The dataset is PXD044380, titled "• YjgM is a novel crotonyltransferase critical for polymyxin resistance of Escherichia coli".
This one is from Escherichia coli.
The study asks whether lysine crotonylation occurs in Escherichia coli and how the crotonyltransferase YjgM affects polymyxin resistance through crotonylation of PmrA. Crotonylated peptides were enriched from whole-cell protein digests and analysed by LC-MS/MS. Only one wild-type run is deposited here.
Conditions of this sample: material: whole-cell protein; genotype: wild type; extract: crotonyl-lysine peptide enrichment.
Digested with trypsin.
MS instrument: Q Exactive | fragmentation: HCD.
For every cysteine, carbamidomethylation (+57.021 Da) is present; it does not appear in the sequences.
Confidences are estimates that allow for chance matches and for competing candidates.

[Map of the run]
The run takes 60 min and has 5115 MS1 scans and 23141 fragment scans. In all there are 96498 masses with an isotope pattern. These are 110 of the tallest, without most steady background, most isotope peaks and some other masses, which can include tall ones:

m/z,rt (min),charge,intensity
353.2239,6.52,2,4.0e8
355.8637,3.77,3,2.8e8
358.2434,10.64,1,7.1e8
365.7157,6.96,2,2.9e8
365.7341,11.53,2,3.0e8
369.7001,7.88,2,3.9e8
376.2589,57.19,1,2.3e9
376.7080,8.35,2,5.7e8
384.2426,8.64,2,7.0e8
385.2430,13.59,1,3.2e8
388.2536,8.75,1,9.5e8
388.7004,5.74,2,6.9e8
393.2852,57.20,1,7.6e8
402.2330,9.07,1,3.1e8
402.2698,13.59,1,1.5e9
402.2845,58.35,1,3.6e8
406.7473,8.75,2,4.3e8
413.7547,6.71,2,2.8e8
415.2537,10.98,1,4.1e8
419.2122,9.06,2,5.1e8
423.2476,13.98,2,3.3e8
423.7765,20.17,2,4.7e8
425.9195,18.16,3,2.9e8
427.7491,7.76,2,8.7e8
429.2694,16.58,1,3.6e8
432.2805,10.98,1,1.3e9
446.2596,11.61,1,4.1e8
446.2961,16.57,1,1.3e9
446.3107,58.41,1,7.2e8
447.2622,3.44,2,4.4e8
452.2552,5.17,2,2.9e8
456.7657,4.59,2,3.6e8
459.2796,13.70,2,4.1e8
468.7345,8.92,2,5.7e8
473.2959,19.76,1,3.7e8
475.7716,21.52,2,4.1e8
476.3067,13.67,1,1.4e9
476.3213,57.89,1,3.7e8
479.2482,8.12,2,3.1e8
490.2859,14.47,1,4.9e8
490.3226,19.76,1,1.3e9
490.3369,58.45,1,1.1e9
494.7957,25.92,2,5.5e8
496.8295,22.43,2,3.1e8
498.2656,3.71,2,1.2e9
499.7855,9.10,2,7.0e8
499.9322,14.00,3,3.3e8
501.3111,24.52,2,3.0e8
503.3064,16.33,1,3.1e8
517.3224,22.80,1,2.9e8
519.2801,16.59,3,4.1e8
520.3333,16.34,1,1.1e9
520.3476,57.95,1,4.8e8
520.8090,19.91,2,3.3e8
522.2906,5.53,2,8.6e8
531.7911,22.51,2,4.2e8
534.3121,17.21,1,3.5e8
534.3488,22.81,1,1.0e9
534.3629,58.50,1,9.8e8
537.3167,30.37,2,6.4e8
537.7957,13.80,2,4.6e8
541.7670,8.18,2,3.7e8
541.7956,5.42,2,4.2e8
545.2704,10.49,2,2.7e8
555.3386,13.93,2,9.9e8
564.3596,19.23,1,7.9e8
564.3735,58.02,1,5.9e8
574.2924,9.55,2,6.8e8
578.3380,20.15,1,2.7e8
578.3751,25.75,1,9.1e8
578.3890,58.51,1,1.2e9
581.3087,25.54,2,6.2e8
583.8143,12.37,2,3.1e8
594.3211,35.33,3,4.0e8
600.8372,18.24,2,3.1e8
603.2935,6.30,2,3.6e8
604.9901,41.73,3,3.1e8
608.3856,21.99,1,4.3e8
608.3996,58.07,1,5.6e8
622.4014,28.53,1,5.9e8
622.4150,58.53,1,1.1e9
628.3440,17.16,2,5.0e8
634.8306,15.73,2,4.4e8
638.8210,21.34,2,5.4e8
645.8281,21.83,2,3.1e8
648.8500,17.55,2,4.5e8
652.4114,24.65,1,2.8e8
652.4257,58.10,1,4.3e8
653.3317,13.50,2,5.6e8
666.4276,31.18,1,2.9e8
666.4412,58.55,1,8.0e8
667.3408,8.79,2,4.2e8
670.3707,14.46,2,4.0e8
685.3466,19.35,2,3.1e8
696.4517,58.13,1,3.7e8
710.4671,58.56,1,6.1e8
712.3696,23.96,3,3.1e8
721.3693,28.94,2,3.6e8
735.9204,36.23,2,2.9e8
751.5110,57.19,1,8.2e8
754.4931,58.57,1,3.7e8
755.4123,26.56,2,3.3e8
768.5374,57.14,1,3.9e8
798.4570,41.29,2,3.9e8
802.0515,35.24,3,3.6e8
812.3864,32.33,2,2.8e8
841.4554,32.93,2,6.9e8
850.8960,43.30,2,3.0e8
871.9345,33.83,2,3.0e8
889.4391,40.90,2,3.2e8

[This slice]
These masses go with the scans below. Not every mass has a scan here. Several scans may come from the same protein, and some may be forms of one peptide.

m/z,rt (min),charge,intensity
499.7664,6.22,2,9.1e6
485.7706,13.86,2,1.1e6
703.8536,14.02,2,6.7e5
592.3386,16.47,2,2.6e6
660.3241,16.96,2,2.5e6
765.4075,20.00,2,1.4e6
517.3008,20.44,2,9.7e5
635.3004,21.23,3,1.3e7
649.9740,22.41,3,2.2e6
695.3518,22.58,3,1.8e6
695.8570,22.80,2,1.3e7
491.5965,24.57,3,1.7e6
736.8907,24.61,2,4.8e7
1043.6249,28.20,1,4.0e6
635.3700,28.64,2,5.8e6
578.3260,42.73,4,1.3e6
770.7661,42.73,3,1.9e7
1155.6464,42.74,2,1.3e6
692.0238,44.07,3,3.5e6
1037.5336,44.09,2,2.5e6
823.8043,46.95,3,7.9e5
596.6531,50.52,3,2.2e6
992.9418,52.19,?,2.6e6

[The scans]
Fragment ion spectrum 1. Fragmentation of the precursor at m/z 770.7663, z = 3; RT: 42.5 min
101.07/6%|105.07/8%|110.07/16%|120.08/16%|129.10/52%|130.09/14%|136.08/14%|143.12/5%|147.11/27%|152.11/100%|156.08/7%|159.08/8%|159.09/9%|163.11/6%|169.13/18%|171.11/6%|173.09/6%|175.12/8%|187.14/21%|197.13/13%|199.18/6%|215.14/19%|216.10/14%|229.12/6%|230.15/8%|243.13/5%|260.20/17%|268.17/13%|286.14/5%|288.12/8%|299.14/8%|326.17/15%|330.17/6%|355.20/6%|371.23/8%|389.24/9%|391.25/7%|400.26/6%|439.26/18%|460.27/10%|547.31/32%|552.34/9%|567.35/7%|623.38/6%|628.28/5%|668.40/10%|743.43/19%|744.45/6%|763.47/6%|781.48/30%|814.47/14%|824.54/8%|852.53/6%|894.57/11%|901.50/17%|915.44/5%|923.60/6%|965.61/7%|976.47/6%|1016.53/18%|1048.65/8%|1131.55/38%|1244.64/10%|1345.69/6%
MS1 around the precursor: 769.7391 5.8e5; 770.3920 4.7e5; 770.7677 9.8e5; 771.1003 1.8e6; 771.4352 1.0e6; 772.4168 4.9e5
Match: LTKPVELIATLDDSAK[Crotonyl]SAEIK
Reliability: 0.99
From: Alkyl hydroperoxide reductase subunit F (ahpF, P35340)
Ions assigned:
* 129.10 = y1-H2O
* 130.09 = y1-NH3
* 147.11 = y1
* 159.08 = SA internal
* 173.09 = AT internal
* 187.14 = a2
* 197.13 = b2-H2O
* 215.14 = b2
* 229.12 = VE internal
* 230.15 = TK internal
* 243.13 = EL internal
* 260.20 = y2
* 268.17 = AK[Crotonyl] internal
* 288.12 = SAE internal
* 326.17 = PVE internal
* 330.17 = TLD internal
* 355.20 = SAK[Crotonyl] internal
* 371.23 = y3-H2O
* 389.24 = y3
* 391.25 = b7++
* 439.26 = PVEL internal
* 460.27 = y4
* 547.31 = y5
* 552.34 = PVELI internal
* 623.38 = PVELIA internal
* 668.40 = b6
* 743.43 = y6
* 763.47 = b7-H2O
* 781.48 = b7
* 814.47 = y7
* 894.57 = b8
* 901.50 = y8
* 965.61 = b9
* 1016.53 = y9
* 1048.65 = b10-H2O
* 1131.55 = y10
* 1244.64 = y11
* 1345.69 = y12

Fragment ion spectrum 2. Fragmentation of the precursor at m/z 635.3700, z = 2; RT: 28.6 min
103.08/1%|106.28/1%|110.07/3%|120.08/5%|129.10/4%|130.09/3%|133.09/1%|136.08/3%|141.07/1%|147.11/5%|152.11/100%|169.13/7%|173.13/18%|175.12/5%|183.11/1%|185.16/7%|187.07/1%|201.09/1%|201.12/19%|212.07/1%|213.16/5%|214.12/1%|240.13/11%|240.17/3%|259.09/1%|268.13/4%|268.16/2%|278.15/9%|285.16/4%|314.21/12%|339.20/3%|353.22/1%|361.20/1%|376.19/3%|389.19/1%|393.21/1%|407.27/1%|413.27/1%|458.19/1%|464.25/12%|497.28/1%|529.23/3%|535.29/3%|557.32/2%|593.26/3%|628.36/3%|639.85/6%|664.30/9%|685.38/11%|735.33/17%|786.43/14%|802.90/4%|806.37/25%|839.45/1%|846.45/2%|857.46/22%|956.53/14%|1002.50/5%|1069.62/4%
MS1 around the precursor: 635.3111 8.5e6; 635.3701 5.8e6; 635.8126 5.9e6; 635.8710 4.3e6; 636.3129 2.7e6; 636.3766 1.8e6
Match: SIIVATGAK[Crotonyl]WR
Reliability: 0.99
From: Alkyl hydroperoxide reductase subunit F (ahpF, P35340)
Ions assigned:
* 173.13 = a2
* 175.12 = y1
* 183.11 = b2-H2O
* 201.12 = b2
* 314.21 = b3
* 361.20 = y2
* 413.27 = b4
* 557.32 = y3
* 628.36 = y4
* 685.38 = y5
* 786.43 = y6
* 839.45 = y7-H2O
* 857.46 = y7
* 956.53 = y8
* 1069.62 = y9

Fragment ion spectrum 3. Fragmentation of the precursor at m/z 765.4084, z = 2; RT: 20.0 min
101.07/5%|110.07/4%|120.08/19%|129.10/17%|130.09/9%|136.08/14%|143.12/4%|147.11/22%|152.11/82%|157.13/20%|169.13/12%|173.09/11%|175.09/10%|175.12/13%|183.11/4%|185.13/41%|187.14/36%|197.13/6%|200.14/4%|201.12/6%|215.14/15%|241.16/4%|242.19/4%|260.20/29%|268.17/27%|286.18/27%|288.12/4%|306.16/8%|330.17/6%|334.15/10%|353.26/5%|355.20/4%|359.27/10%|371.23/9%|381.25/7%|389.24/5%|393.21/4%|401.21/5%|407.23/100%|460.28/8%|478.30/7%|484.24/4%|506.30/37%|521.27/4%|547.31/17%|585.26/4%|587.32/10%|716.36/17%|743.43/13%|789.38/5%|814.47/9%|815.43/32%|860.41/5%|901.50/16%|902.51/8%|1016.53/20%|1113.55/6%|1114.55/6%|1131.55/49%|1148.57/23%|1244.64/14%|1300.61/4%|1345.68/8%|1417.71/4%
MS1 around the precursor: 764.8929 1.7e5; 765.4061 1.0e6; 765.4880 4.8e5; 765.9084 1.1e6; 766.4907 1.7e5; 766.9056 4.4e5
Relative to scan 1, the neutral mass is about 780.47 Da lighter. Recurring here: that scan's y5, y6, y7, y8, y9, y10, y11 and y12. Moved by the same mass: scan 1's b9 to 185.13 (b2 here).
Match: IATLDDSAK[Crotonyl]SAEIK
Reliability: 0.90
From: Alkyl hydroperoxide reductase subunit F (ahpF, P35340)
Ions assigned:
* 129.10 = y1-H2O
* 130.09 = y1-NH3
* 147.11 = y1
* 157.13 = a2
* 185.13 = b2
* 242.19 = y2-H2O
* 260.20 = y2
* 268.17 = b3-H2O
* 286.18 = b3
* 288.12 = SAE internal
* 330.17 = TLD internal
* 381.25 = b4-H2O
* 389.24 = y3
* 401.21 = ATLD internal
* 460.28 = y4
* 484.24 = K[Crotonyl]SAE internal
* 547.31 = y5
* 743.43 = y6
* 814.47 = y7
* 901.50 = y8
* 1016.53 = y9
* 1113.55 = y10-H2O
* 1114.55 = y10-H2O isotope
* 1131.55 = y10
* 1244.64 = y11
* 1345.68 = y12

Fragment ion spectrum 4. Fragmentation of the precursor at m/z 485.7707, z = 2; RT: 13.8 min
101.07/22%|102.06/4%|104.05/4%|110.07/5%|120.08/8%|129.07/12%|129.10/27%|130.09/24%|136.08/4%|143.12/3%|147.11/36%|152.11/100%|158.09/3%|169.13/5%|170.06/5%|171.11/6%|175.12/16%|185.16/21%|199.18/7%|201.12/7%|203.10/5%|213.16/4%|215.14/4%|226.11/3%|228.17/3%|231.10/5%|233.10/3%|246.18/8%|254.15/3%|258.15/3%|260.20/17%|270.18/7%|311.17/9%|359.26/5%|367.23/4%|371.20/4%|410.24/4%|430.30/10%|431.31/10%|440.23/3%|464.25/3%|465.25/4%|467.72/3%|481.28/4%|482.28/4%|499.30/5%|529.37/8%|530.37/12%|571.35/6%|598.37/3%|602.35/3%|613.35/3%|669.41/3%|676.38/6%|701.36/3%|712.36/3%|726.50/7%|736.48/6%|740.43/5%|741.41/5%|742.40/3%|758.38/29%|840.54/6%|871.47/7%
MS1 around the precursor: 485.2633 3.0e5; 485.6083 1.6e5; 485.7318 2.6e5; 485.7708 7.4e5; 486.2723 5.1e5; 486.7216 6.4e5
Match: VLGSLYYR
Reliability: 0.60
Next best: none of these, 0.40
From: Chaperone protein YcdY (ycdY, P75915), if the peptide is right
Ions assigned:
* 136.08 = immonium Y
* 158.09 = y1-NH3
* 175.12 = y1
* 185.16 = a2
* 213.16 = b2
* 270.18 = b3
* 701.36 = y5
* 758.38 = y6
* 871.47 = y7

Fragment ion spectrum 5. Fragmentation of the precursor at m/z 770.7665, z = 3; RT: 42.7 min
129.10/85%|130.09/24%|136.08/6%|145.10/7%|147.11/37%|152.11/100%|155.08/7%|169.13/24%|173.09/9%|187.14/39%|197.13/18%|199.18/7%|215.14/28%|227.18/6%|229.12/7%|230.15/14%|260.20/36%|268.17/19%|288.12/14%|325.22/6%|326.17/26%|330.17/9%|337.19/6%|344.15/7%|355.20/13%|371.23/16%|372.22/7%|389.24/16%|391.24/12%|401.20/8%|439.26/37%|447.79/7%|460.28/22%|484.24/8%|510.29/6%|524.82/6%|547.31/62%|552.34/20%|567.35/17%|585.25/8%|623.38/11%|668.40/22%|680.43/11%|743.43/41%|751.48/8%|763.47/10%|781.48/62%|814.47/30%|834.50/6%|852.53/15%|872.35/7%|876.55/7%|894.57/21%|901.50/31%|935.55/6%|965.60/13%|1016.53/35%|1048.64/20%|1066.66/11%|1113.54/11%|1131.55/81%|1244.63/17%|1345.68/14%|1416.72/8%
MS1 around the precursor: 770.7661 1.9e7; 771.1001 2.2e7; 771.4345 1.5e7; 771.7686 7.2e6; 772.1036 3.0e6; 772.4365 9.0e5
Same precursor as scan 1 and at about the same time. Recurring here: that scan's y5, y6, y7, y8, y9, y10, y11 and y12.
Match: LTKPVELIATLDDSAK[Crotonyl]SAEIK
Reliability: 0.99
From: Alkyl hydroperoxide reductase subunit F (ahpF, P35340)
Ions assigned:
* 129.10 = y1-H2O
* 130.09 = y1-NH3
* 145.10 = AT-CO internal
* 147.11 = y1
* 155.08 = AT-H2O internal
* 173.09 = AT internal
* 187.14 = a2
* 197.13 = b2-H2O
* 199.18 = LI-CO internal
* 215.14 = b2
* 227.18 = LI internal
* 229.12 = VE internal
* 230.15 = TK internal
* 260.20 = y2
* 268.17 = AK[Crotonyl] internal
* 288.12 = SAE internal
* 325.22 = b3-H2O
* 326.17 = PVE internal
* 330.17 = TLD internal
* 337.19 = SAK[Crotonyl]-H2O internal
* 344.15 = LDD internal
* 355.20 = SAK[Crotonyl] internal
* 371.23 = y3-H2O
* 389.24 = y3
* 391.24 = b7++
* 401.20 = ATLD internal
* 439.26 = PVEL internal
* 447.79 = b8++
* 460.28 = y4
* 484.24 = K[Crotonyl]SAE internal
* 524.82 = b10-H2O++
* 547.31 = y5
* 552.34 = PVELI internal
* 623.38 = PVELIA internal
* 668.40 = b6
* 743.43 = y6
* 763.47 = b7-H2O
* 781.48 = b7
* 814.47 = y7
* 876.55 = b8-H2O
* 894.57 = b8
* 901.50 = y8
* 965.60 = b9
* 1016.53 = y9
* 1048.64 = b10-H2O
* 1066.66 = b10
* 1113.54 = y10-H2O
* 1131.55 = y10
* 1244.63 = y11
* 1345.68 = y12
* 1416.72 = y13

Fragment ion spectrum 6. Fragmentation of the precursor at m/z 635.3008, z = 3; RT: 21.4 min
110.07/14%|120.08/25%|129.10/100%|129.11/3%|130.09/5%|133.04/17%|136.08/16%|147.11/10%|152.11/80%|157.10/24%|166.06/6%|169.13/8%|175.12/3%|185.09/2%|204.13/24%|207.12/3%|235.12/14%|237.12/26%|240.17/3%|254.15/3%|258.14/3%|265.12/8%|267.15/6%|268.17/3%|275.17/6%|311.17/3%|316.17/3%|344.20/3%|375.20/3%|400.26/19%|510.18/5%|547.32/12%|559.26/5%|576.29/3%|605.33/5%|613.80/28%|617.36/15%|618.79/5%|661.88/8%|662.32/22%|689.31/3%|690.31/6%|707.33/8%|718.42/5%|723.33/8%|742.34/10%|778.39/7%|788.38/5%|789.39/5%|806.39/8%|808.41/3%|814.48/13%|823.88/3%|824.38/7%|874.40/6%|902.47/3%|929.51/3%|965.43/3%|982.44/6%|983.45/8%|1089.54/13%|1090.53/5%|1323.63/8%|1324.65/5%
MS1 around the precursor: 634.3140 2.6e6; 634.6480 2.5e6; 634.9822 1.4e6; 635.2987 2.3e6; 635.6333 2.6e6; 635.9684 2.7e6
Match: GVTYCPHCDGPLFK[Crotonyl]GK
Reliability: 0.99
From: Alkyl hydroperoxide reductase subunit F (ahpF, P35340)
Ions assigned:
* 110.07 = immonium H
* 120.08 = immonium F
* 129.10 = a2
* 130.09 = y1-NH3
* 133.04 = immonium C(cam)
* 136.08 = immonium Y
* 147.11 = y1
* 157.10 = b2
* 204.13 = y2
* 207.12 = PH-CO internal
* 235.12 = PH internal
* 237.12 = TY-CO internal
* 254.15 = K[Crotonyl]G internal
* 258.14 = b3
* 265.12 = TY internal
* 268.17 = GPL internal
* 344.20 = FK[Crotonyl] internal
* 400.26 = y3
* 510.18 = PHCD internal
* 547.32 = y4
* 613.80 = y10++
* 662.32 = y11++
* 742.34 = y12++
* 814.48 = y7
* 823.88 = y13++
* 874.40 = y14++
* 929.51 = y8
* 1089.54 = y9
* 1323.63 = y11

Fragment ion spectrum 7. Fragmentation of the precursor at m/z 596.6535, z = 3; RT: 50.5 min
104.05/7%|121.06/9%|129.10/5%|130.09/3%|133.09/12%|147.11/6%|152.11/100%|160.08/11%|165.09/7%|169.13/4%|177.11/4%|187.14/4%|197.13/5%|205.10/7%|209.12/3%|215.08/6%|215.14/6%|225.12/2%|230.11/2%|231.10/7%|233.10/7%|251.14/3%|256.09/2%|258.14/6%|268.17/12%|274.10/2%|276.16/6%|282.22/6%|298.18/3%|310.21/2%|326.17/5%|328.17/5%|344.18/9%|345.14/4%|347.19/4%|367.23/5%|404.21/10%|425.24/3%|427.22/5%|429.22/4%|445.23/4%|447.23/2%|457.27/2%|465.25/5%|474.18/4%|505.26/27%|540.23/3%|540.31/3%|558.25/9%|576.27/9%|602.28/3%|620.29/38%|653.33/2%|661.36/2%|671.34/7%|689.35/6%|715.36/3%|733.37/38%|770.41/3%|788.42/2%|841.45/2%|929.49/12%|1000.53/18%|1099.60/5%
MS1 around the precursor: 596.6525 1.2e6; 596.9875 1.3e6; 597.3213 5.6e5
Match: MTLTEIVAK[Crotonyl]IDTGAEK
Reliability: 0.99
From: Alkyl hydroperoxide reductase subunit F (ahpF, P35340)
Ions assigned:
* 104.05 = immonium M
* 129.10 = y1-H2O
* 130.09 = y1-NH3
* 147.11 = y1
* 187.14 = TL-CO internal
* 197.13 = TL-H2O internal
* 205.10 = a2
* 215.08 = b2-H2O
* 215.14 = TL internal
* 230.11 = TGA internal
* 231.10 = TE internal
* 233.10 = b2
* 256.09 = DTG-H2O internal
* 258.14 = y2-H2O
* 268.17 = AK[Crotonyl] internal
* 274.10 = DTG internal
* 276.16 = y2
* 282.22 = K[Crotonyl]I-CO internal
* 310.21 = K[Crotonyl]I internal
* 326.17 = LTE-H2O internal
* 328.17 = b3-H2O
* 344.18 = LTE internal
* 345.14 = DTGA internal
* 347.19 = y3
* 367.23 = VAK[Crotonyl] internal
* 404.21 = y4
* 425.24 = K[Crotonyl]ID internal
* 429.22 = b4-H2O
* 445.23 = TLTE internal
* 447.23 = b4
* 457.27 = LTEI internal
* 465.25 = y8++
* 505.26 = y5
* 576.27 = b5
* 602.28 = y6-H2O
* 620.29 = y6
* 661.36 = a6
* 671.34 = b6-H2O
* 689.35 = b6
* 715.36 = y7-H2O
* 733.37 = y7
* 770.41 = b7-H2O
* 788.42 = b7
* 841.45 = b8-H2O
* 929.49 = y8
* 1000.53 = y9
* 1099.60 = y10

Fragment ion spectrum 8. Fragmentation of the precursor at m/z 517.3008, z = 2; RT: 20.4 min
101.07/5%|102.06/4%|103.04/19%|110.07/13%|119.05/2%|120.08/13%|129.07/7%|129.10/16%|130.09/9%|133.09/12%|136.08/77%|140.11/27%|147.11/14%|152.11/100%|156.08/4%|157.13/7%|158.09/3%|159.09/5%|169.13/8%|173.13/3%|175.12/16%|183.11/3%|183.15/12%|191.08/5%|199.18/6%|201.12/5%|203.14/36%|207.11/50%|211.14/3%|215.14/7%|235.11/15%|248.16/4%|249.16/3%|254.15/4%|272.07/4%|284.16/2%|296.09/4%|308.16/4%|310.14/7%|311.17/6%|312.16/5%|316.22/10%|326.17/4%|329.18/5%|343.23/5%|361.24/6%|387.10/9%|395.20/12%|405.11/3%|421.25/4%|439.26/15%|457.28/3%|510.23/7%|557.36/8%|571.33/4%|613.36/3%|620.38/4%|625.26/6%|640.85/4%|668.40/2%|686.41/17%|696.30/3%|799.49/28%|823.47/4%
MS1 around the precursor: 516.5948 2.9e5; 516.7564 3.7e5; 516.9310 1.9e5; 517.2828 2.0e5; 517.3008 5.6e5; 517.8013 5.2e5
Match: AYLEK[Crotonyl]LTK
Reliability: 0.90
From: Alkyl hydroperoxide reductase subunit F (ahpF, P35340)
Ions assigned:
* 102.06 = immonium E
* 129.10 = y1-H2O
* 130.09 = y1-NH3
* 136.08 = immonium Y
* 147.11 = y1
* 207.11 = a2
* 235.11 = b2
* 248.16 = y2
* 343.23 = y3-H2O
* 361.24 = y3
* 421.25 = LEK[Crotonyl]-H2O internal
* 439.26 = LEK[Crotonyl] internal
* 557.36 = y4
* 668.40 = y5-H2O
* 686.41 = y5
* 799.49 = y6

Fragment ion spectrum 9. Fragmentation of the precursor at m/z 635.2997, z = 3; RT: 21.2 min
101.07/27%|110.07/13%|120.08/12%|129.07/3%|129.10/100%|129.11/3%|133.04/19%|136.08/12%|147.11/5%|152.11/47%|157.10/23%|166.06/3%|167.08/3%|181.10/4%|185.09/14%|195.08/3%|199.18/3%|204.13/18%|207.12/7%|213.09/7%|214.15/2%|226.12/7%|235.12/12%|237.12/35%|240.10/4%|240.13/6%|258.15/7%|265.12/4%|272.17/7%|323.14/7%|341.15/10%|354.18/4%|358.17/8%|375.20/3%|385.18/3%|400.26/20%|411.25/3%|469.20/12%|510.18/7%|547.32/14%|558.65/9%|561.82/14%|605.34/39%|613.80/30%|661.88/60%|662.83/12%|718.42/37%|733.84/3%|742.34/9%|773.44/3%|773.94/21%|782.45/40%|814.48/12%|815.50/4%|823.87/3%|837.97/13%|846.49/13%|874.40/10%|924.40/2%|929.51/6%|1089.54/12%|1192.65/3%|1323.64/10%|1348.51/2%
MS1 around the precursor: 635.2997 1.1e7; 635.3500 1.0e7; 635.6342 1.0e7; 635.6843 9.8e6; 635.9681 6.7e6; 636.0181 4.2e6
The same precursor as scan 6 and at about the same time. Recurring here: that scan's y4, y7, y8, y9, y10++, y12++, y13++ and y14++.
Match: GVTYCPHCDGPLFK[Crotonyl]GK
Reliability: 0.99
From: Alkyl hydroperoxide reductase subunit F (ahpF, P35340)
Ions assigned:
* 110.07 = immonium H
* 120.08 = immonium F
* 129.10 = a2
* 133.04 = immonium C(cam)
* 136.08 = immonium Y
* 147.11 = y1
* 157.10 = b2
* 204.13 = y2
* 240.13 = b3-H2O
* 258.15 = b3
* 400.26 = y3
* 510.18 = PHCD internal
* 547.32 = y4
* 613.80 = y10++
* 742.34 = y12++
* 814.48 = y7
* 823.87 = y13++
* 874.40 = y14++
* 929.51 = y8
* 1089.54 = y9

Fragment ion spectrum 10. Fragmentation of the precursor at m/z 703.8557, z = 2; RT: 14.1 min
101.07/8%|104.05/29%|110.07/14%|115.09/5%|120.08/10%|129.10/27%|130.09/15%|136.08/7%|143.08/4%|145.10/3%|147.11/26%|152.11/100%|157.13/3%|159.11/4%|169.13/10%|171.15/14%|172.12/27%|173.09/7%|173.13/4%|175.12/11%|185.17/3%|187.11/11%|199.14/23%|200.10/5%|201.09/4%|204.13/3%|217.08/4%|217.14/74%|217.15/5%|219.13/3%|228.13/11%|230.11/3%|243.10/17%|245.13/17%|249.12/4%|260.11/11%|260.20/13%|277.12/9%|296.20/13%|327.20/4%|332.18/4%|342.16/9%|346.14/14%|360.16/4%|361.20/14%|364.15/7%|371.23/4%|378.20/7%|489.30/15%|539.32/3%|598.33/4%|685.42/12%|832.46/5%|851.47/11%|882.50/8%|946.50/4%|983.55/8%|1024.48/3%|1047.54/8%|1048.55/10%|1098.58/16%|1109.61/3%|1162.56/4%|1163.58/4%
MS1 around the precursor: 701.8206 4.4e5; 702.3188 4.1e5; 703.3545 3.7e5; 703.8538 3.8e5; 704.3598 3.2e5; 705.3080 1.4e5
Match: MLDTNM[Oxidation]K[Crotonyl]TQLK
Reliability: 0.99
From: Alkyl hydroperoxide reductase subunit F (ahpF, P35340)
Ions assigned:
* 101.07 = immonium Q
* 104.05 = immonium M
* 129.10 = y1-H2O
* 130.09 = y1-NH3
* 147.11 = y1
* 217.14 = a2
* 245.13 = b2
* 260.20 = y2
* 360.16 = b3
* 371.23 = y3-NH3
* 489.30 = y4
* 539.32 = K[Crotonyl]TQL internal
* 685.42 = y5
* 832.46 = y6
* 882.50 = y7-CH4SO
* 946.50 = y7
* 983.55 = y8-CH4SO
* 1047.54 = y8
* 1048.55 = y8 isotope
* 1098.58 = y9-CH4SO
* 1162.56 = y9

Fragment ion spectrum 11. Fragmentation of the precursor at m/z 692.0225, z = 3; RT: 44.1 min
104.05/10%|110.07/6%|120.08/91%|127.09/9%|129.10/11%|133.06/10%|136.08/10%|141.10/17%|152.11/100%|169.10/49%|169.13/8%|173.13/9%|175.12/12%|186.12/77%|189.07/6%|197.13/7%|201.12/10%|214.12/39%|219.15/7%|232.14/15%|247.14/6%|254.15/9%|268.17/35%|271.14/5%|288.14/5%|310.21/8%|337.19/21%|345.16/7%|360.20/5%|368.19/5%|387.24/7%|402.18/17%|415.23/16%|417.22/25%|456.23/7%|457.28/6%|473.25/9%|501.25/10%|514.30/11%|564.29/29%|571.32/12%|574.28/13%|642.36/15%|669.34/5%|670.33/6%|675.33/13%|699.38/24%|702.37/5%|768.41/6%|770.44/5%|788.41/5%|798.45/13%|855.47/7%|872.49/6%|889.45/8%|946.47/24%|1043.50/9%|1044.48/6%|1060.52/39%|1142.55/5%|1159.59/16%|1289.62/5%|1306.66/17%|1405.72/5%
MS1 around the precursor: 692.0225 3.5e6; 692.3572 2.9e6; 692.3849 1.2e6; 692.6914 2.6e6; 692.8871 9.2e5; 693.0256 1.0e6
Match: NVMGVPAVFVNGK[Crotonyl]EFGQGR
Reliability: 0.99
From: Alkyl hydroperoxide reductase subunit F (ahpF, P35340)
Ions assigned:
* 104.05 = immonium M
* 120.08 = immonium F
* 141.10 = PA-CO internal
* 169.10 = PA internal
* 169.13 = VP-CO internal
* 175.12 = y1
* 186.12 = a2
* 189.07 = MG internal
* 197.13 = VP internal
* 214.12 = b2
* 219.15 = VF-CO internal
* 232.14 = y2
* 247.14 = VF internal
* 254.15 = GK[Crotonyl] internal
* 268.17 = VPA internal
* 271.14 = VNG internal
* 288.14 = VMG internal
* 345.16 = b3
* 360.20 = y3
* 368.19 = NGK[Crotonyl] internal
* 402.18 = b4
* 415.23 = PAVF internal
* 417.22 = y4
* 473.25 = a5
* 501.25 = b5
* 514.30 = PAVFV internal
* 564.29 = y5
* 669.34 = b7
* 675.33 = y6-H2O
* 768.41 = b8
* 889.45 = y7
* 946.47 = y8
* 1043.50 = y9-NH3
* 1060.52 = y9
* 1142.55 = y10-NH3
* 1159.59 = y10
* 1289.62 = y11-NH3
* 1306.66 = y11
* 1405.72 = y12

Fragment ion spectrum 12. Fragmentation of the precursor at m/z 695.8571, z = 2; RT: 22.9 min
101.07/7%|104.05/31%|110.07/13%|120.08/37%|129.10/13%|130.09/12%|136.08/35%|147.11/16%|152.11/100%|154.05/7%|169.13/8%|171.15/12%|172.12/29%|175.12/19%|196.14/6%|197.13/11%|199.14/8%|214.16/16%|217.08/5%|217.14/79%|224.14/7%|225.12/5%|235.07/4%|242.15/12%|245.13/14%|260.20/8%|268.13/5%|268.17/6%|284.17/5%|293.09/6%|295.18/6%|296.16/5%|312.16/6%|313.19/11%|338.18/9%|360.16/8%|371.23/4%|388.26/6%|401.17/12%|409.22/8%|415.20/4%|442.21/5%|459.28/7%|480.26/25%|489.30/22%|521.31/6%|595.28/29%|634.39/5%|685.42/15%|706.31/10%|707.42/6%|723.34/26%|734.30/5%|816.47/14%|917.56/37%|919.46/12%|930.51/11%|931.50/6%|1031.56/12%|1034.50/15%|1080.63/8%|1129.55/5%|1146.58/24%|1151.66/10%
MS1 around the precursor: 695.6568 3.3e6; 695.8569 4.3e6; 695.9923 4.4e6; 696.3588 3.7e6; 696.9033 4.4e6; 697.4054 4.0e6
Compared with scan 10, the neutral mass is about 16.00 Da lighter. The peaks in common include that scan's b2, b3, y1, y2, y4 and y5. Moved by the same mass: scan 10's y6 to 816.47, y7 to 930.51, y8 to 1031.56, y9 to 1146.58.
Match: MLDTNMK[Crotonyl]TQLK
Reliability: 0.99
From: Alkyl hydroperoxide reductase subunit F (ahpF, P35340)
Ions assigned:
* 101.07 = immonium Q
* 104.05 = immonium M
* 129.10 = y1-H2O
* 130.09 = y1-NH3
* 147.11 = y1
* 217.14 = a2
* 245.13 = b2
* 260.20 = y2
* 360.16 = b3
* 371.23 = y3-NH3
* 388.26 = y3
* 442.21 = NMK[Crotonyl] internal
* 489.30 = y4
* 685.42 = y5
* 816.47 = y6
* 930.51 = y7
* 1031.56 = y8
* 1129.55 = y9-NH3
* 1146.58 = y9

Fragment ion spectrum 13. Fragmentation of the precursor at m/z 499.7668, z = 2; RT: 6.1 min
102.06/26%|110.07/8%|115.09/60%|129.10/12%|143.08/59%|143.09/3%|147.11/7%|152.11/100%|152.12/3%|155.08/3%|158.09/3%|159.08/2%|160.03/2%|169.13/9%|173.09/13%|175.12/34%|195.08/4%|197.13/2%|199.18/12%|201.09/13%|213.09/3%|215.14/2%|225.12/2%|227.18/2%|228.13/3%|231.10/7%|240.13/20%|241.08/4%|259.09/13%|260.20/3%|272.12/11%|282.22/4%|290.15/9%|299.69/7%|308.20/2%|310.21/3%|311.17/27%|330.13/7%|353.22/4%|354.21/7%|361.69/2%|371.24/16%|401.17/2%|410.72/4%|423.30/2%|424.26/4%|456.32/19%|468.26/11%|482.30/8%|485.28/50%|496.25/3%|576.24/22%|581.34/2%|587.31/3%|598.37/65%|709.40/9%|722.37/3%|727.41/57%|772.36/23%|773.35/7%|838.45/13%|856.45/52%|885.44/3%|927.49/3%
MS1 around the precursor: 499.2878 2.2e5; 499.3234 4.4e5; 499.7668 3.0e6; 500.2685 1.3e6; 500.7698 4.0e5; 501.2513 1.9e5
Match: AAEELNK[Crotonyl]R
Reliability: 0.99
From: Alkyl hydroperoxide reductase subunit F (ahpF, P35340)
Ions assigned:
* 102.06 = immonium E
* 115.09 = a2
* 143.08 = b2
* 158.09 = y1-NH3
* 173.09 = AE-CO internal
* 175.12 = y1
* 201.09 = AE internal
* 228.13 = LN internal
* 231.10 = EE-CO internal
* 241.08 = EE-H2O internal
* 259.09 = EE internal
* 272.12 = b3
* 299.69 = y4++
* 311.17 = NK[Crotonyl] internal
* 330.13 = AEE internal
* 354.21 = y2-NH3
* 371.24 = y2
* 401.17 = b4
* 424.26 = LNK[Crotonyl] internal
* 468.26 = y3-NH3
* 485.28 = y3
* 581.34 = y4-NH3
* 598.37 = y4
* 709.40 = y5-H2O
* 727.41 = y5
* 838.45 = y6-H2O
* 856.45 = y6
* 927.49 = y7

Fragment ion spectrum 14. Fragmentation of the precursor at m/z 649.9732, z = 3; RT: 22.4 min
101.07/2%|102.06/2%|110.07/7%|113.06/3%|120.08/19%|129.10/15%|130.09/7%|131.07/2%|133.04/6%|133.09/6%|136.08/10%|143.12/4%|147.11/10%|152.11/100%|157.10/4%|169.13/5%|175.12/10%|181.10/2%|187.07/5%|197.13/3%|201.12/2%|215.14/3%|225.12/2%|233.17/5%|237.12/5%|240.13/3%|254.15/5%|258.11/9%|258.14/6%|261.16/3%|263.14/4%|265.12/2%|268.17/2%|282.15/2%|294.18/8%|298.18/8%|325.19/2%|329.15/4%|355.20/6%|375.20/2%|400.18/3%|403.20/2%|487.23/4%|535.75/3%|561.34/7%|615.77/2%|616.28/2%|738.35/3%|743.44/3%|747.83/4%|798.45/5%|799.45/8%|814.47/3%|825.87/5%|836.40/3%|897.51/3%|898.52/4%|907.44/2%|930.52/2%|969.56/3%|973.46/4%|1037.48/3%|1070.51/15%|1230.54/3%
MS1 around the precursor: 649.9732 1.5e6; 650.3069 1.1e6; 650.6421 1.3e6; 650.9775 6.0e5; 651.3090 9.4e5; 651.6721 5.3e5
Match: TK[Crotonyl]GVTYCPHCDGPLFK
Reliability: 0.99
From: Alkyl hydroperoxide reductase subunit F (ahpF, P35340)
Ions assigned:
* 110.07 = immonium H
* 120.08 = immonium F
* 129.10 = y1-H2O
* 130.09 = y1-NH3
* 133.04 = immonium C(cam)
* 136.08 = immonium Y
* 147.11 = y1
* 240.13 = GVT-H2O internal
* 258.14 = GVT internal
* 268.17 = GPL internal
* 294.18 = y2
* 298.18 = b2
* 355.20 = b3
* 487.23 = y8++
* 535.75 = y9++
* 561.34 = y5
* 615.77 = y10++
* 747.83 = y12++
* 825.87 = y14++
* 836.40 = y7
* 973.46 = y8
* 1070.51 = y9
* 1230.54 = y10

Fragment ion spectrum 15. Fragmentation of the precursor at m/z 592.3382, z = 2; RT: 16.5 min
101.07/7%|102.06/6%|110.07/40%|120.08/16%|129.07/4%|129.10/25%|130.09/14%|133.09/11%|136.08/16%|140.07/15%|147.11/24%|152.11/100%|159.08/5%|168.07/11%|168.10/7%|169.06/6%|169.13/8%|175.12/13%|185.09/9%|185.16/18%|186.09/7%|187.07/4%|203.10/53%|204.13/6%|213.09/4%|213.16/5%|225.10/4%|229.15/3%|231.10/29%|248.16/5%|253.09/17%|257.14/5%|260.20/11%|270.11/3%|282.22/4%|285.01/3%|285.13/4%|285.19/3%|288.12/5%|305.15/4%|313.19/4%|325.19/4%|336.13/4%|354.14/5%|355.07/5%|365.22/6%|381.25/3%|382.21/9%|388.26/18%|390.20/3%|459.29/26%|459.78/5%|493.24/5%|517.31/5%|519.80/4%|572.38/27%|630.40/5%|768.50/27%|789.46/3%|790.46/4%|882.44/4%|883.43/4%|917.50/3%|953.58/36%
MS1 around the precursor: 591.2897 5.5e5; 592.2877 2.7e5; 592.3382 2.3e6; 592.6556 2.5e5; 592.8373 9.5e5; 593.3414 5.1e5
Match: TEGQK[Crotonyl]LAGALK
Reliability: 0.99
From: Alkyl hydroperoxide reductase subunit F (ahpF, P35340)
Ions assigned:
* 101.07 = immonium Q
* 102.06 = immonium E
* 129.10 = y1-H2O
* 130.09 = y1-NH3
* 147.11 = y1
* 203.10 = a2
* 213.09 = b2-H2O
* 231.10 = b2
* 260.20 = y2
* 270.11 = b3-H2O
* 288.12 = b3
* 313.19 = LAGA internal
* 381.25 = K[Crotonyl]LA internal
* 382.21 = GQK[Crotonyl] internal
* 388.26 = y4
* 390.20 = b7-NH3++
* 459.29 = y5
* 572.38 = y6
* 768.50 = y7
* 953.58 = y9

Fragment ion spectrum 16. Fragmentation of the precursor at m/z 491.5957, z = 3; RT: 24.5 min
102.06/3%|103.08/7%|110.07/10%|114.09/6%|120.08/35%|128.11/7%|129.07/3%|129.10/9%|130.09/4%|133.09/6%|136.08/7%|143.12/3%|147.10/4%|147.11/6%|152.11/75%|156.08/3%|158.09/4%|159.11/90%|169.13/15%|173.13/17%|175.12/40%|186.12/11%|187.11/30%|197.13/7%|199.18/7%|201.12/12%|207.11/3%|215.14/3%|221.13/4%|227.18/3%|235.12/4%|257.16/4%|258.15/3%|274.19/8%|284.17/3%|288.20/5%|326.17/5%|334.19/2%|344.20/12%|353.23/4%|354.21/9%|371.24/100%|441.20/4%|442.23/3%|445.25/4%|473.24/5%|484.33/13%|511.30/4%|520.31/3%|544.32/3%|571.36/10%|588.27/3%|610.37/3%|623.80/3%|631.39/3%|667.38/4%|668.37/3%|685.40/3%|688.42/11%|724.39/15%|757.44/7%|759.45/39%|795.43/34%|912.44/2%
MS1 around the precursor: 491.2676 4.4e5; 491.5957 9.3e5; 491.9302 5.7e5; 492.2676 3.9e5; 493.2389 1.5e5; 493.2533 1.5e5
Match: VTFK[Crotonyl]EDNSLPVR
Reliability: 0.99
From: Alkyl hydroperoxide reductase subunit F (ahpF, P35340)
Ions assigned:
* 102.06 = immonium E
* 120.08 = immonium F
* 158.09 = y1-NH3
* 173.13 = a2
* 175.12 = y1
* 186.12 = y3++
* 201.12 = b2
* 257.16 = y2-NH3
* 274.19 = y2
* 353.23 = y3-H2O
* 354.21 = y3-NH3
* 371.24 = y3
* 441.20 = K[Crotonyl]ED internal
* 445.25 = TFK[Crotonyl] internal
* 473.24 = FK[Crotonyl]E internal
* 484.33 = y4
* 544.32 = b4
* 571.36 = y5
* 588.27 = FK[Crotonyl]ED internal
* 668.37 = y6-NH3
* 685.40 = y6
* 912.44 = y8-NH3

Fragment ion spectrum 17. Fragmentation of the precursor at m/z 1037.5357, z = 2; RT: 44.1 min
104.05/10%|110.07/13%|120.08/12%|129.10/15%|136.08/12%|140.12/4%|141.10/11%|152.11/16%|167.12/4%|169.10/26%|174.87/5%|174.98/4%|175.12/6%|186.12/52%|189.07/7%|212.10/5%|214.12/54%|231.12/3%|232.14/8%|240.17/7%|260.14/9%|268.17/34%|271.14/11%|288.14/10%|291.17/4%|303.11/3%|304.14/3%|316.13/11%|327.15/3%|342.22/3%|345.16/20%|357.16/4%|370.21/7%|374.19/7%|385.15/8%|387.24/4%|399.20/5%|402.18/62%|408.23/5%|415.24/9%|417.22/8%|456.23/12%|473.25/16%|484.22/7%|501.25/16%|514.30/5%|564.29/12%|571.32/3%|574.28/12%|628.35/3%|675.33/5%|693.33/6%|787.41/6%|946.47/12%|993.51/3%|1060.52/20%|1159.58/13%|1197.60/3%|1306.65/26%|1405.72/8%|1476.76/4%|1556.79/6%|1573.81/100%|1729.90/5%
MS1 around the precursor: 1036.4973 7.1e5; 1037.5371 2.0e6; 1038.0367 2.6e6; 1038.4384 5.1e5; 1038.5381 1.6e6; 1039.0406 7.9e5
Same neutral mass as scan 11, in a different charge state and at about the same time. Shared peaks include that scan's y2, y4, y5, y8, y9, y10, y11 and y12.
Match: NVMGVPAVFVNGK[Crotonyl]EFGQGR
Reliability: 0.99
From: Alkyl hydroperoxide reductase subunit F (ahpF, P35340)
Ions assigned:
* 104.05 = immonium M
* 120.08 = immonium F
* 141.10 = PA-CO internal
* 169.10 = PA internal
* 175.12 = y1
* 186.12 = a2
* 189.07 = MG internal
* 214.12 = b2
* 231.12 = VM internal
* 232.14 = y2
* 268.17 = VPA internal
* 271.14 = VNG internal
* 288.14 = VMG internal
* 327.15 = b3-H2O
* 345.16 = b3
* 374.19 = a4
* 385.15 = b4-NH3
* 402.18 = b4
* 415.24 = PAVF internal
* 417.22 = y4
* 473.25 = a5
* 484.22 = b5-NH3
* 501.25 = b5
* 514.30 = PAVFV internal
* 564.29 = y5
* 628.35 = PAVFVN internal
* 675.33 = y6-H2O
* 693.33 = y6
* 787.41 = y14++
* 946.47 = y8
* 1060.52 = y9
* 1159.58 = y10
* 1306.65 = y11
* 1405.72 = y12
* 1476.76 = y13
* 1556.79 = y14-NH3
* 1573.81 = y14
* 1729.90 = y16

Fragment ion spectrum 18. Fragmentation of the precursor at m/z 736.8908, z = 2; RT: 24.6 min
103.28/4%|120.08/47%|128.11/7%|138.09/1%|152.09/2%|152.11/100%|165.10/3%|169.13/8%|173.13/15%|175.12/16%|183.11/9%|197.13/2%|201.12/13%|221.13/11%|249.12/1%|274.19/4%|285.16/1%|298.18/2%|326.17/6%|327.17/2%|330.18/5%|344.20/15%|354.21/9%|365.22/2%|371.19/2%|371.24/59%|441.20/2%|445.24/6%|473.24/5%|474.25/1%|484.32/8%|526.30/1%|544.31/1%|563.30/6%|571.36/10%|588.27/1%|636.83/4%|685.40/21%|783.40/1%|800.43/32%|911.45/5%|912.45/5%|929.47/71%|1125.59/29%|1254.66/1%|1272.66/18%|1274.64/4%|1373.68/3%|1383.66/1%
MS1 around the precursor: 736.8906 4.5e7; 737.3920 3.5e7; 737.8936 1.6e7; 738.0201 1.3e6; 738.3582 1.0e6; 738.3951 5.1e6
Same neutral mass as scan 16, at another charge and at about the same time. The peaks in common include that scan's b2, b4, y1, y2, y3, y4, y5 and y6.
Match: VTFK[Crotonyl]EDNSLPVR
Reliability: 0.99
From: Alkyl hydroperoxide reductase subunit F (ahpF, P35340)
Ions assigned:
* 120.08 = immonium F
* 169.13 = PV-CO internal
* 173.13 = a2
* 175.12 = y1
* 183.11 = b2-H2O
* 197.13 = PV internal
* 201.12 = b2
* 221.13 = TF-CO internal
* 249.12 = TF internal
* 274.19 = y2
* 298.18 = SLP internal
* 326.17 = K[Crotonyl]E internal
* 330.18 = b3-H2O
* 344.20 = FK[Crotonyl] internal
* 354.21 = y3-NH3
* 371.24 = y3
* 441.20 = K[Crotonyl]ED internal
* 445.24 = TFK[Crotonyl] internal
* 473.24 = FK[Crotonyl]E internal
* 484.32 = y4
* 526.30 = b4-H2O
* 544.31 = b4
* 563.30 = y9++
* 571.36 = y5
* 636.83 = y10++
* 685.40 = y6
* 783.40 = y7-NH3
* 800.43 = y7
* 911.45 = y8-H2O
* 912.45 = y8-H2O isotope
* 929.47 = y8
* 1125.59 = y9
* 1272.66 = y10

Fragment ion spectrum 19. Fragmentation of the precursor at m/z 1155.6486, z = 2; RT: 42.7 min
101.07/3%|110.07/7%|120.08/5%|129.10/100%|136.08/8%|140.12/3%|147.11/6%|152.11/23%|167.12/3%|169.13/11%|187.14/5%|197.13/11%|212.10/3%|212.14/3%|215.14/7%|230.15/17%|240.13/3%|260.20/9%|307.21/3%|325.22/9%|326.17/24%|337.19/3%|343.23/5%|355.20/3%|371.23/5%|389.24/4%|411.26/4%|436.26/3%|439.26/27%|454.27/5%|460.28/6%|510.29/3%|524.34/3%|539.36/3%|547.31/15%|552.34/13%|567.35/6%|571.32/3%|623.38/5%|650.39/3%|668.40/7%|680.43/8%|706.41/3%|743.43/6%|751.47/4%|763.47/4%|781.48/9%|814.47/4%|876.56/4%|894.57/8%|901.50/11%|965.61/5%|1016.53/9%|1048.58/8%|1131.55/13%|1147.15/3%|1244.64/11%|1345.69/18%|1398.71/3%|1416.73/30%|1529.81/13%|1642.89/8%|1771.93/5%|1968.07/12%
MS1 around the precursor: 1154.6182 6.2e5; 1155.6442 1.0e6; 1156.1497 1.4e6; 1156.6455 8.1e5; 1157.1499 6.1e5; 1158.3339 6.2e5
The same neutral mass as scan 5, at another charge and at about the same time. Recurring here: that scan's y6, y7, y8, y9, y10, y11, y12 and y13.
Match: LTKPVELIATLDDSAK[Crotonyl]SAEIK
Reliability: 0.99
From: Alkyl hydroperoxide reductase subunit F (ahpF, P35340)
Ions assigned:
* 129.10 = y1-H2O
* 147.11 = y1
* 187.14 = a2
* 197.13 = b2-H2O
* 212.14 = TK-H2O internal
* 215.14 = b2
* 230.15 = TK internal
* 260.20 = y2
* 325.22 = b3-H2O
* 326.17 = PVE internal
* 337.19 = SAK[Crotonyl]-H2O internal
* 343.23 = b3
* 355.20 = SAK[Crotonyl] internal
* 371.23 = y3-H2O
* 389.24 = y3
* 439.26 = PVEL internal
* 454.27 = KPVE internal
* 460.28 = y4
* 539.36 = b5
* 547.31 = y5
* 552.34 = PVELI internal
* 623.38 = PVELIA internal
* 650.39 = b6-H2O
* 668.40 = b6
* 743.43 = y6
* 763.47 = b7-H2O
* 781.48 = b7
* 814.47 = y7
* 876.56 = b8-H2O
* 894.57 = b8
* 901.50 = y8
* 965.61 = b9
* 1016.53 = y9
* 1048.58 = y19++
* 1131.55 = y10
* 1244.64 = y11
* 1345.69 = y12
* 1398.71 = y13-H2O
* 1416.73 = y13
* 1529.81 = y14
* 1642.89 = y15
* 1771.93 = y16
* 1968.07 = y18

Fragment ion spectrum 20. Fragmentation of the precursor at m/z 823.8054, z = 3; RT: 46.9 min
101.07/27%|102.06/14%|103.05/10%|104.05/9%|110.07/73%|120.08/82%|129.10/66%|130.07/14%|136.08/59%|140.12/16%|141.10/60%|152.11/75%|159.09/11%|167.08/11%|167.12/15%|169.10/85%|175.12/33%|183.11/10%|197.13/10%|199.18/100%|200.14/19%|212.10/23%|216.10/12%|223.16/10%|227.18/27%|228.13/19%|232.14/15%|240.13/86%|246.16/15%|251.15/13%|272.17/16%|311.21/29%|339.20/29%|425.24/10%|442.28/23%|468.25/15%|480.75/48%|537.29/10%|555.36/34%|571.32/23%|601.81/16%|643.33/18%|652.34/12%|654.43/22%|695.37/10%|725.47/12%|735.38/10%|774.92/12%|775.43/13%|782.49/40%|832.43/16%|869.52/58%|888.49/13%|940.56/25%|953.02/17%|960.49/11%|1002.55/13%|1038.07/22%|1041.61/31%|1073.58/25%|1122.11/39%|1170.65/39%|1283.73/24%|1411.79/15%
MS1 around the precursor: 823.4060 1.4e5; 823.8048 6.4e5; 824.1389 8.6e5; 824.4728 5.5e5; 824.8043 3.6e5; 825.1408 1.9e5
Match: LIPAAVEGGLHQIETASGAVLK[Crotonyl]AR
Reliability: 0.90
From: Alkyl hydroperoxide reductase subunit F (ahpF, P35340)
Ions assigned:
* 101.07 = immonium Q
* 102.06 = immonium E
* 110.07 = immonium H
* 141.10 = PA-CO internal
* 169.10 = PA internal
* 175.12 = y1
* 199.18 = a2
* 216.10 = ASG internal
* 223.16 = LH-CO internal
* 227.18 = b2
* 228.13 = GGL internal
* 240.13 = PAA internal
* 246.16 = y2
* 251.15 = LH internal
* 339.20 = PAAV internal
* 442.28 = y3
* 468.25 = PAAVE internal
* 555.36 = y4
* 654.43 = y5
* 725.47 = y6
* 774.92 = y14++
* 775.43 = y14++ isotope
* 782.49 = y7
* 869.52 = y8
* 888.49 = y17++
* 940.56 = y9
* 953.02 = y18++
* 1002.55 = y19++
* 1038.07 = y20++
* 1041.61 = y10
* 1073.58 = y21++
* 1122.11 = y22++
* 1170.65 = y11
* 1283.73 = y12
* 1411.79 = y13

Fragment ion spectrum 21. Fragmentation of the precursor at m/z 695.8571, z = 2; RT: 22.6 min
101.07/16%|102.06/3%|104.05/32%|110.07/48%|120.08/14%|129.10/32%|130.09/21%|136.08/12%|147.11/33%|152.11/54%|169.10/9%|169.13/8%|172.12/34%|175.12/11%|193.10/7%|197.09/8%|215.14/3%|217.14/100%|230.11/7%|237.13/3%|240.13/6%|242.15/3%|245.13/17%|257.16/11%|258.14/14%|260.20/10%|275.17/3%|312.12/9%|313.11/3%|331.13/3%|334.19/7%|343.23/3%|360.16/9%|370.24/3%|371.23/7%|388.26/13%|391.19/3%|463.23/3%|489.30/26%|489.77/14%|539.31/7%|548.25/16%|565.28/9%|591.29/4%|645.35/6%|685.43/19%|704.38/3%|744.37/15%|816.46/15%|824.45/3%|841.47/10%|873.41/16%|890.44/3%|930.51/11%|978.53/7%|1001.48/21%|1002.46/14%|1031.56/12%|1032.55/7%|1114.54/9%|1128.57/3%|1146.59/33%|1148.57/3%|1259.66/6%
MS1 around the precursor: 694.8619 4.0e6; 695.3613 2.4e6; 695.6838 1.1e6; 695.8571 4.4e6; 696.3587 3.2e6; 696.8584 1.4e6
Same precursor as scan 12 and at about the same time. Recurring here: scan 12's y2, y3, y4, y5, y6, y7, y8 and y9.
Match: MLDTNMK[Crotonyl]TQLK
Reliability: 0.99
From: Alkyl hydroperoxide reductase subunit F (ahpF, P35340)
Ions assigned:
* 101.07 = immonium Q
* 104.05 = immonium M
* 129.10 = y1-H2O
* 130.09 = y1-NH3
* 147.11 = y1
* 217.14 = a2
* 230.11 = TQ internal
* 242.15 = QL internal
* 245.13 = b2
* 260.20 = y2
* 313.11 = DTN-H2O internal
* 331.13 = DTN internal
* 360.16 = b3
* 370.24 = y3-H2O
* 371.23 = y3-NH3
* 388.26 = y3
* 489.30 = y4
* 565.28 = y9-NH3++
* 685.43 = y5
* 816.46 = y6
* 930.51 = y7
* 1031.56 = y8
* 1128.57 = y9-H2O
* 1146.59 = y9
* 1259.66 = y10

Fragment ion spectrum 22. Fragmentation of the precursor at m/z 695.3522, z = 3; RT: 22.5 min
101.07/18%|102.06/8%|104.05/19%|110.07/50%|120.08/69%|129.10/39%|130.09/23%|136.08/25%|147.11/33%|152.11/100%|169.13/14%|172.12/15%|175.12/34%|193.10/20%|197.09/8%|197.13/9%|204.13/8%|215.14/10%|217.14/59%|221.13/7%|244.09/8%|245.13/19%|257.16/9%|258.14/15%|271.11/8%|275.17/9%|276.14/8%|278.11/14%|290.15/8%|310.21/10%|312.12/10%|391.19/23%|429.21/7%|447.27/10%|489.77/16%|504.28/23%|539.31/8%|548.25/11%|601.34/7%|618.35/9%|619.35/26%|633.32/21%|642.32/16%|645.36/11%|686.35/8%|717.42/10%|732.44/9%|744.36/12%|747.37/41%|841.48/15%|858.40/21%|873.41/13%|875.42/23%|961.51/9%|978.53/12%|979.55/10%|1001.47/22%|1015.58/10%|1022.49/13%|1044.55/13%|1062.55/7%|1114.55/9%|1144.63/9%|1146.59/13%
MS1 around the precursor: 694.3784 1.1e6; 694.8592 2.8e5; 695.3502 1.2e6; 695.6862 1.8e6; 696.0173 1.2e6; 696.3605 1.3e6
Match: IK[Crotonyl]HTAIDGGTFQNEITDR
Reliability: 0.99
From: Alkyl hydroperoxide reductase subunit F (ahpF, P35340)
Ions assigned:
* 101.07 = immonium Q
* 102.06 = immonium E
* 110.07 = immonium H
* 120.08 = immonium F
* 175.12 = y1
* 290.15 = y2
* 310.21 = b2
* 391.19 = y3
* 429.21 = y7-H2O++
* 447.27 = b3
* 504.28 = y4
* 601.34 = b5-H2O
* 619.35 = b5
* 633.32 = y5
* 732.44 = b6
* 747.37 = y6
* 858.40 = y7-NH3
* 875.42 = y7
* 961.51 = b9
* 1022.49 = y8
* 1044.55 = b10-H2O

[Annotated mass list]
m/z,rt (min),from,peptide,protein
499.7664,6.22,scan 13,AAEELNK[Crotonyl]R,ahpF
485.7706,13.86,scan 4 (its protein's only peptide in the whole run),VLGSLYYR (uncertain),"ycdY, if the peptide is right (rests on one peptide)"
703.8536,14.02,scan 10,MLDTNM[Oxidation]K[Crotonyl]TQLK,ahpF
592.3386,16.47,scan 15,TEGQK[Crotonyl]LAGALK,ahpF
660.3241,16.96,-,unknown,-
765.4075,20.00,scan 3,IATLDDSAK[Crotonyl]SAEIK,ahpF
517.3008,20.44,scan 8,AYLEK[Crotonyl]LTK,ahpF
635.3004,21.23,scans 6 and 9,GVTYCPHCDGPLFK[Crotonyl]GK,ahpF
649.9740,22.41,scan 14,TK[Crotonyl]GVTYCPHCDGPLFK,ahpF
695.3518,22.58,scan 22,IK[Crotonyl]HTAIDGGTFQNEITDR,ahpF
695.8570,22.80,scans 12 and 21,MLDTNMK[Crotonyl]TQLK,ahpF
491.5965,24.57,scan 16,VTFK[Crotonyl]EDNSLPVR,ahpF
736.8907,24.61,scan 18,VTFK[Crotonyl]EDNSLPVR,ahpF
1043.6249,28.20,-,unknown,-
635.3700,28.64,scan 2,SIIVATGAK[Crotonyl]WR,ahpF
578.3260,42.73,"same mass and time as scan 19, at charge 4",LTKPVELIATLDDSAK[Crotonyl]SAEIK,ahpF
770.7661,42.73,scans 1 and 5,LTKPVELIATLDDSAK[Crotonyl]SAEIK,ahpF
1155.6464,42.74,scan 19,LTKPVELIATLDDSAK[Crotonyl]SAEIK,ahpF
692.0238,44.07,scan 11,NVMGVPAVFVNGK[Crotonyl]EFGQGR,ahpF
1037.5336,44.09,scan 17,NVMGVPAVFVNGK[Crotonyl]EFGQGR,ahpF
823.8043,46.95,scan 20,LIPAAVEGGLHQIETASGAVLK[Crotonyl]AR,ahpF
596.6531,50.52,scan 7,MTLTEIVAK[Crotonyl]IDTGAEK,ahpF
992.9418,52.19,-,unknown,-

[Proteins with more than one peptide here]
- Scans 1, 2, 3, 5, 6, 7, 8, 9, 10, 11, 12, 13, 14, 15, 16, 17, 18, 19, 20, 21 and 22: 14 peptides of Alkyl hydroperoxide reductase subunit F (ahpF, P35340). These scans cover residues 1-37, 50-61, 149-201, 203-210, 264-274, 293-327 and 339-356 of its 521 residues.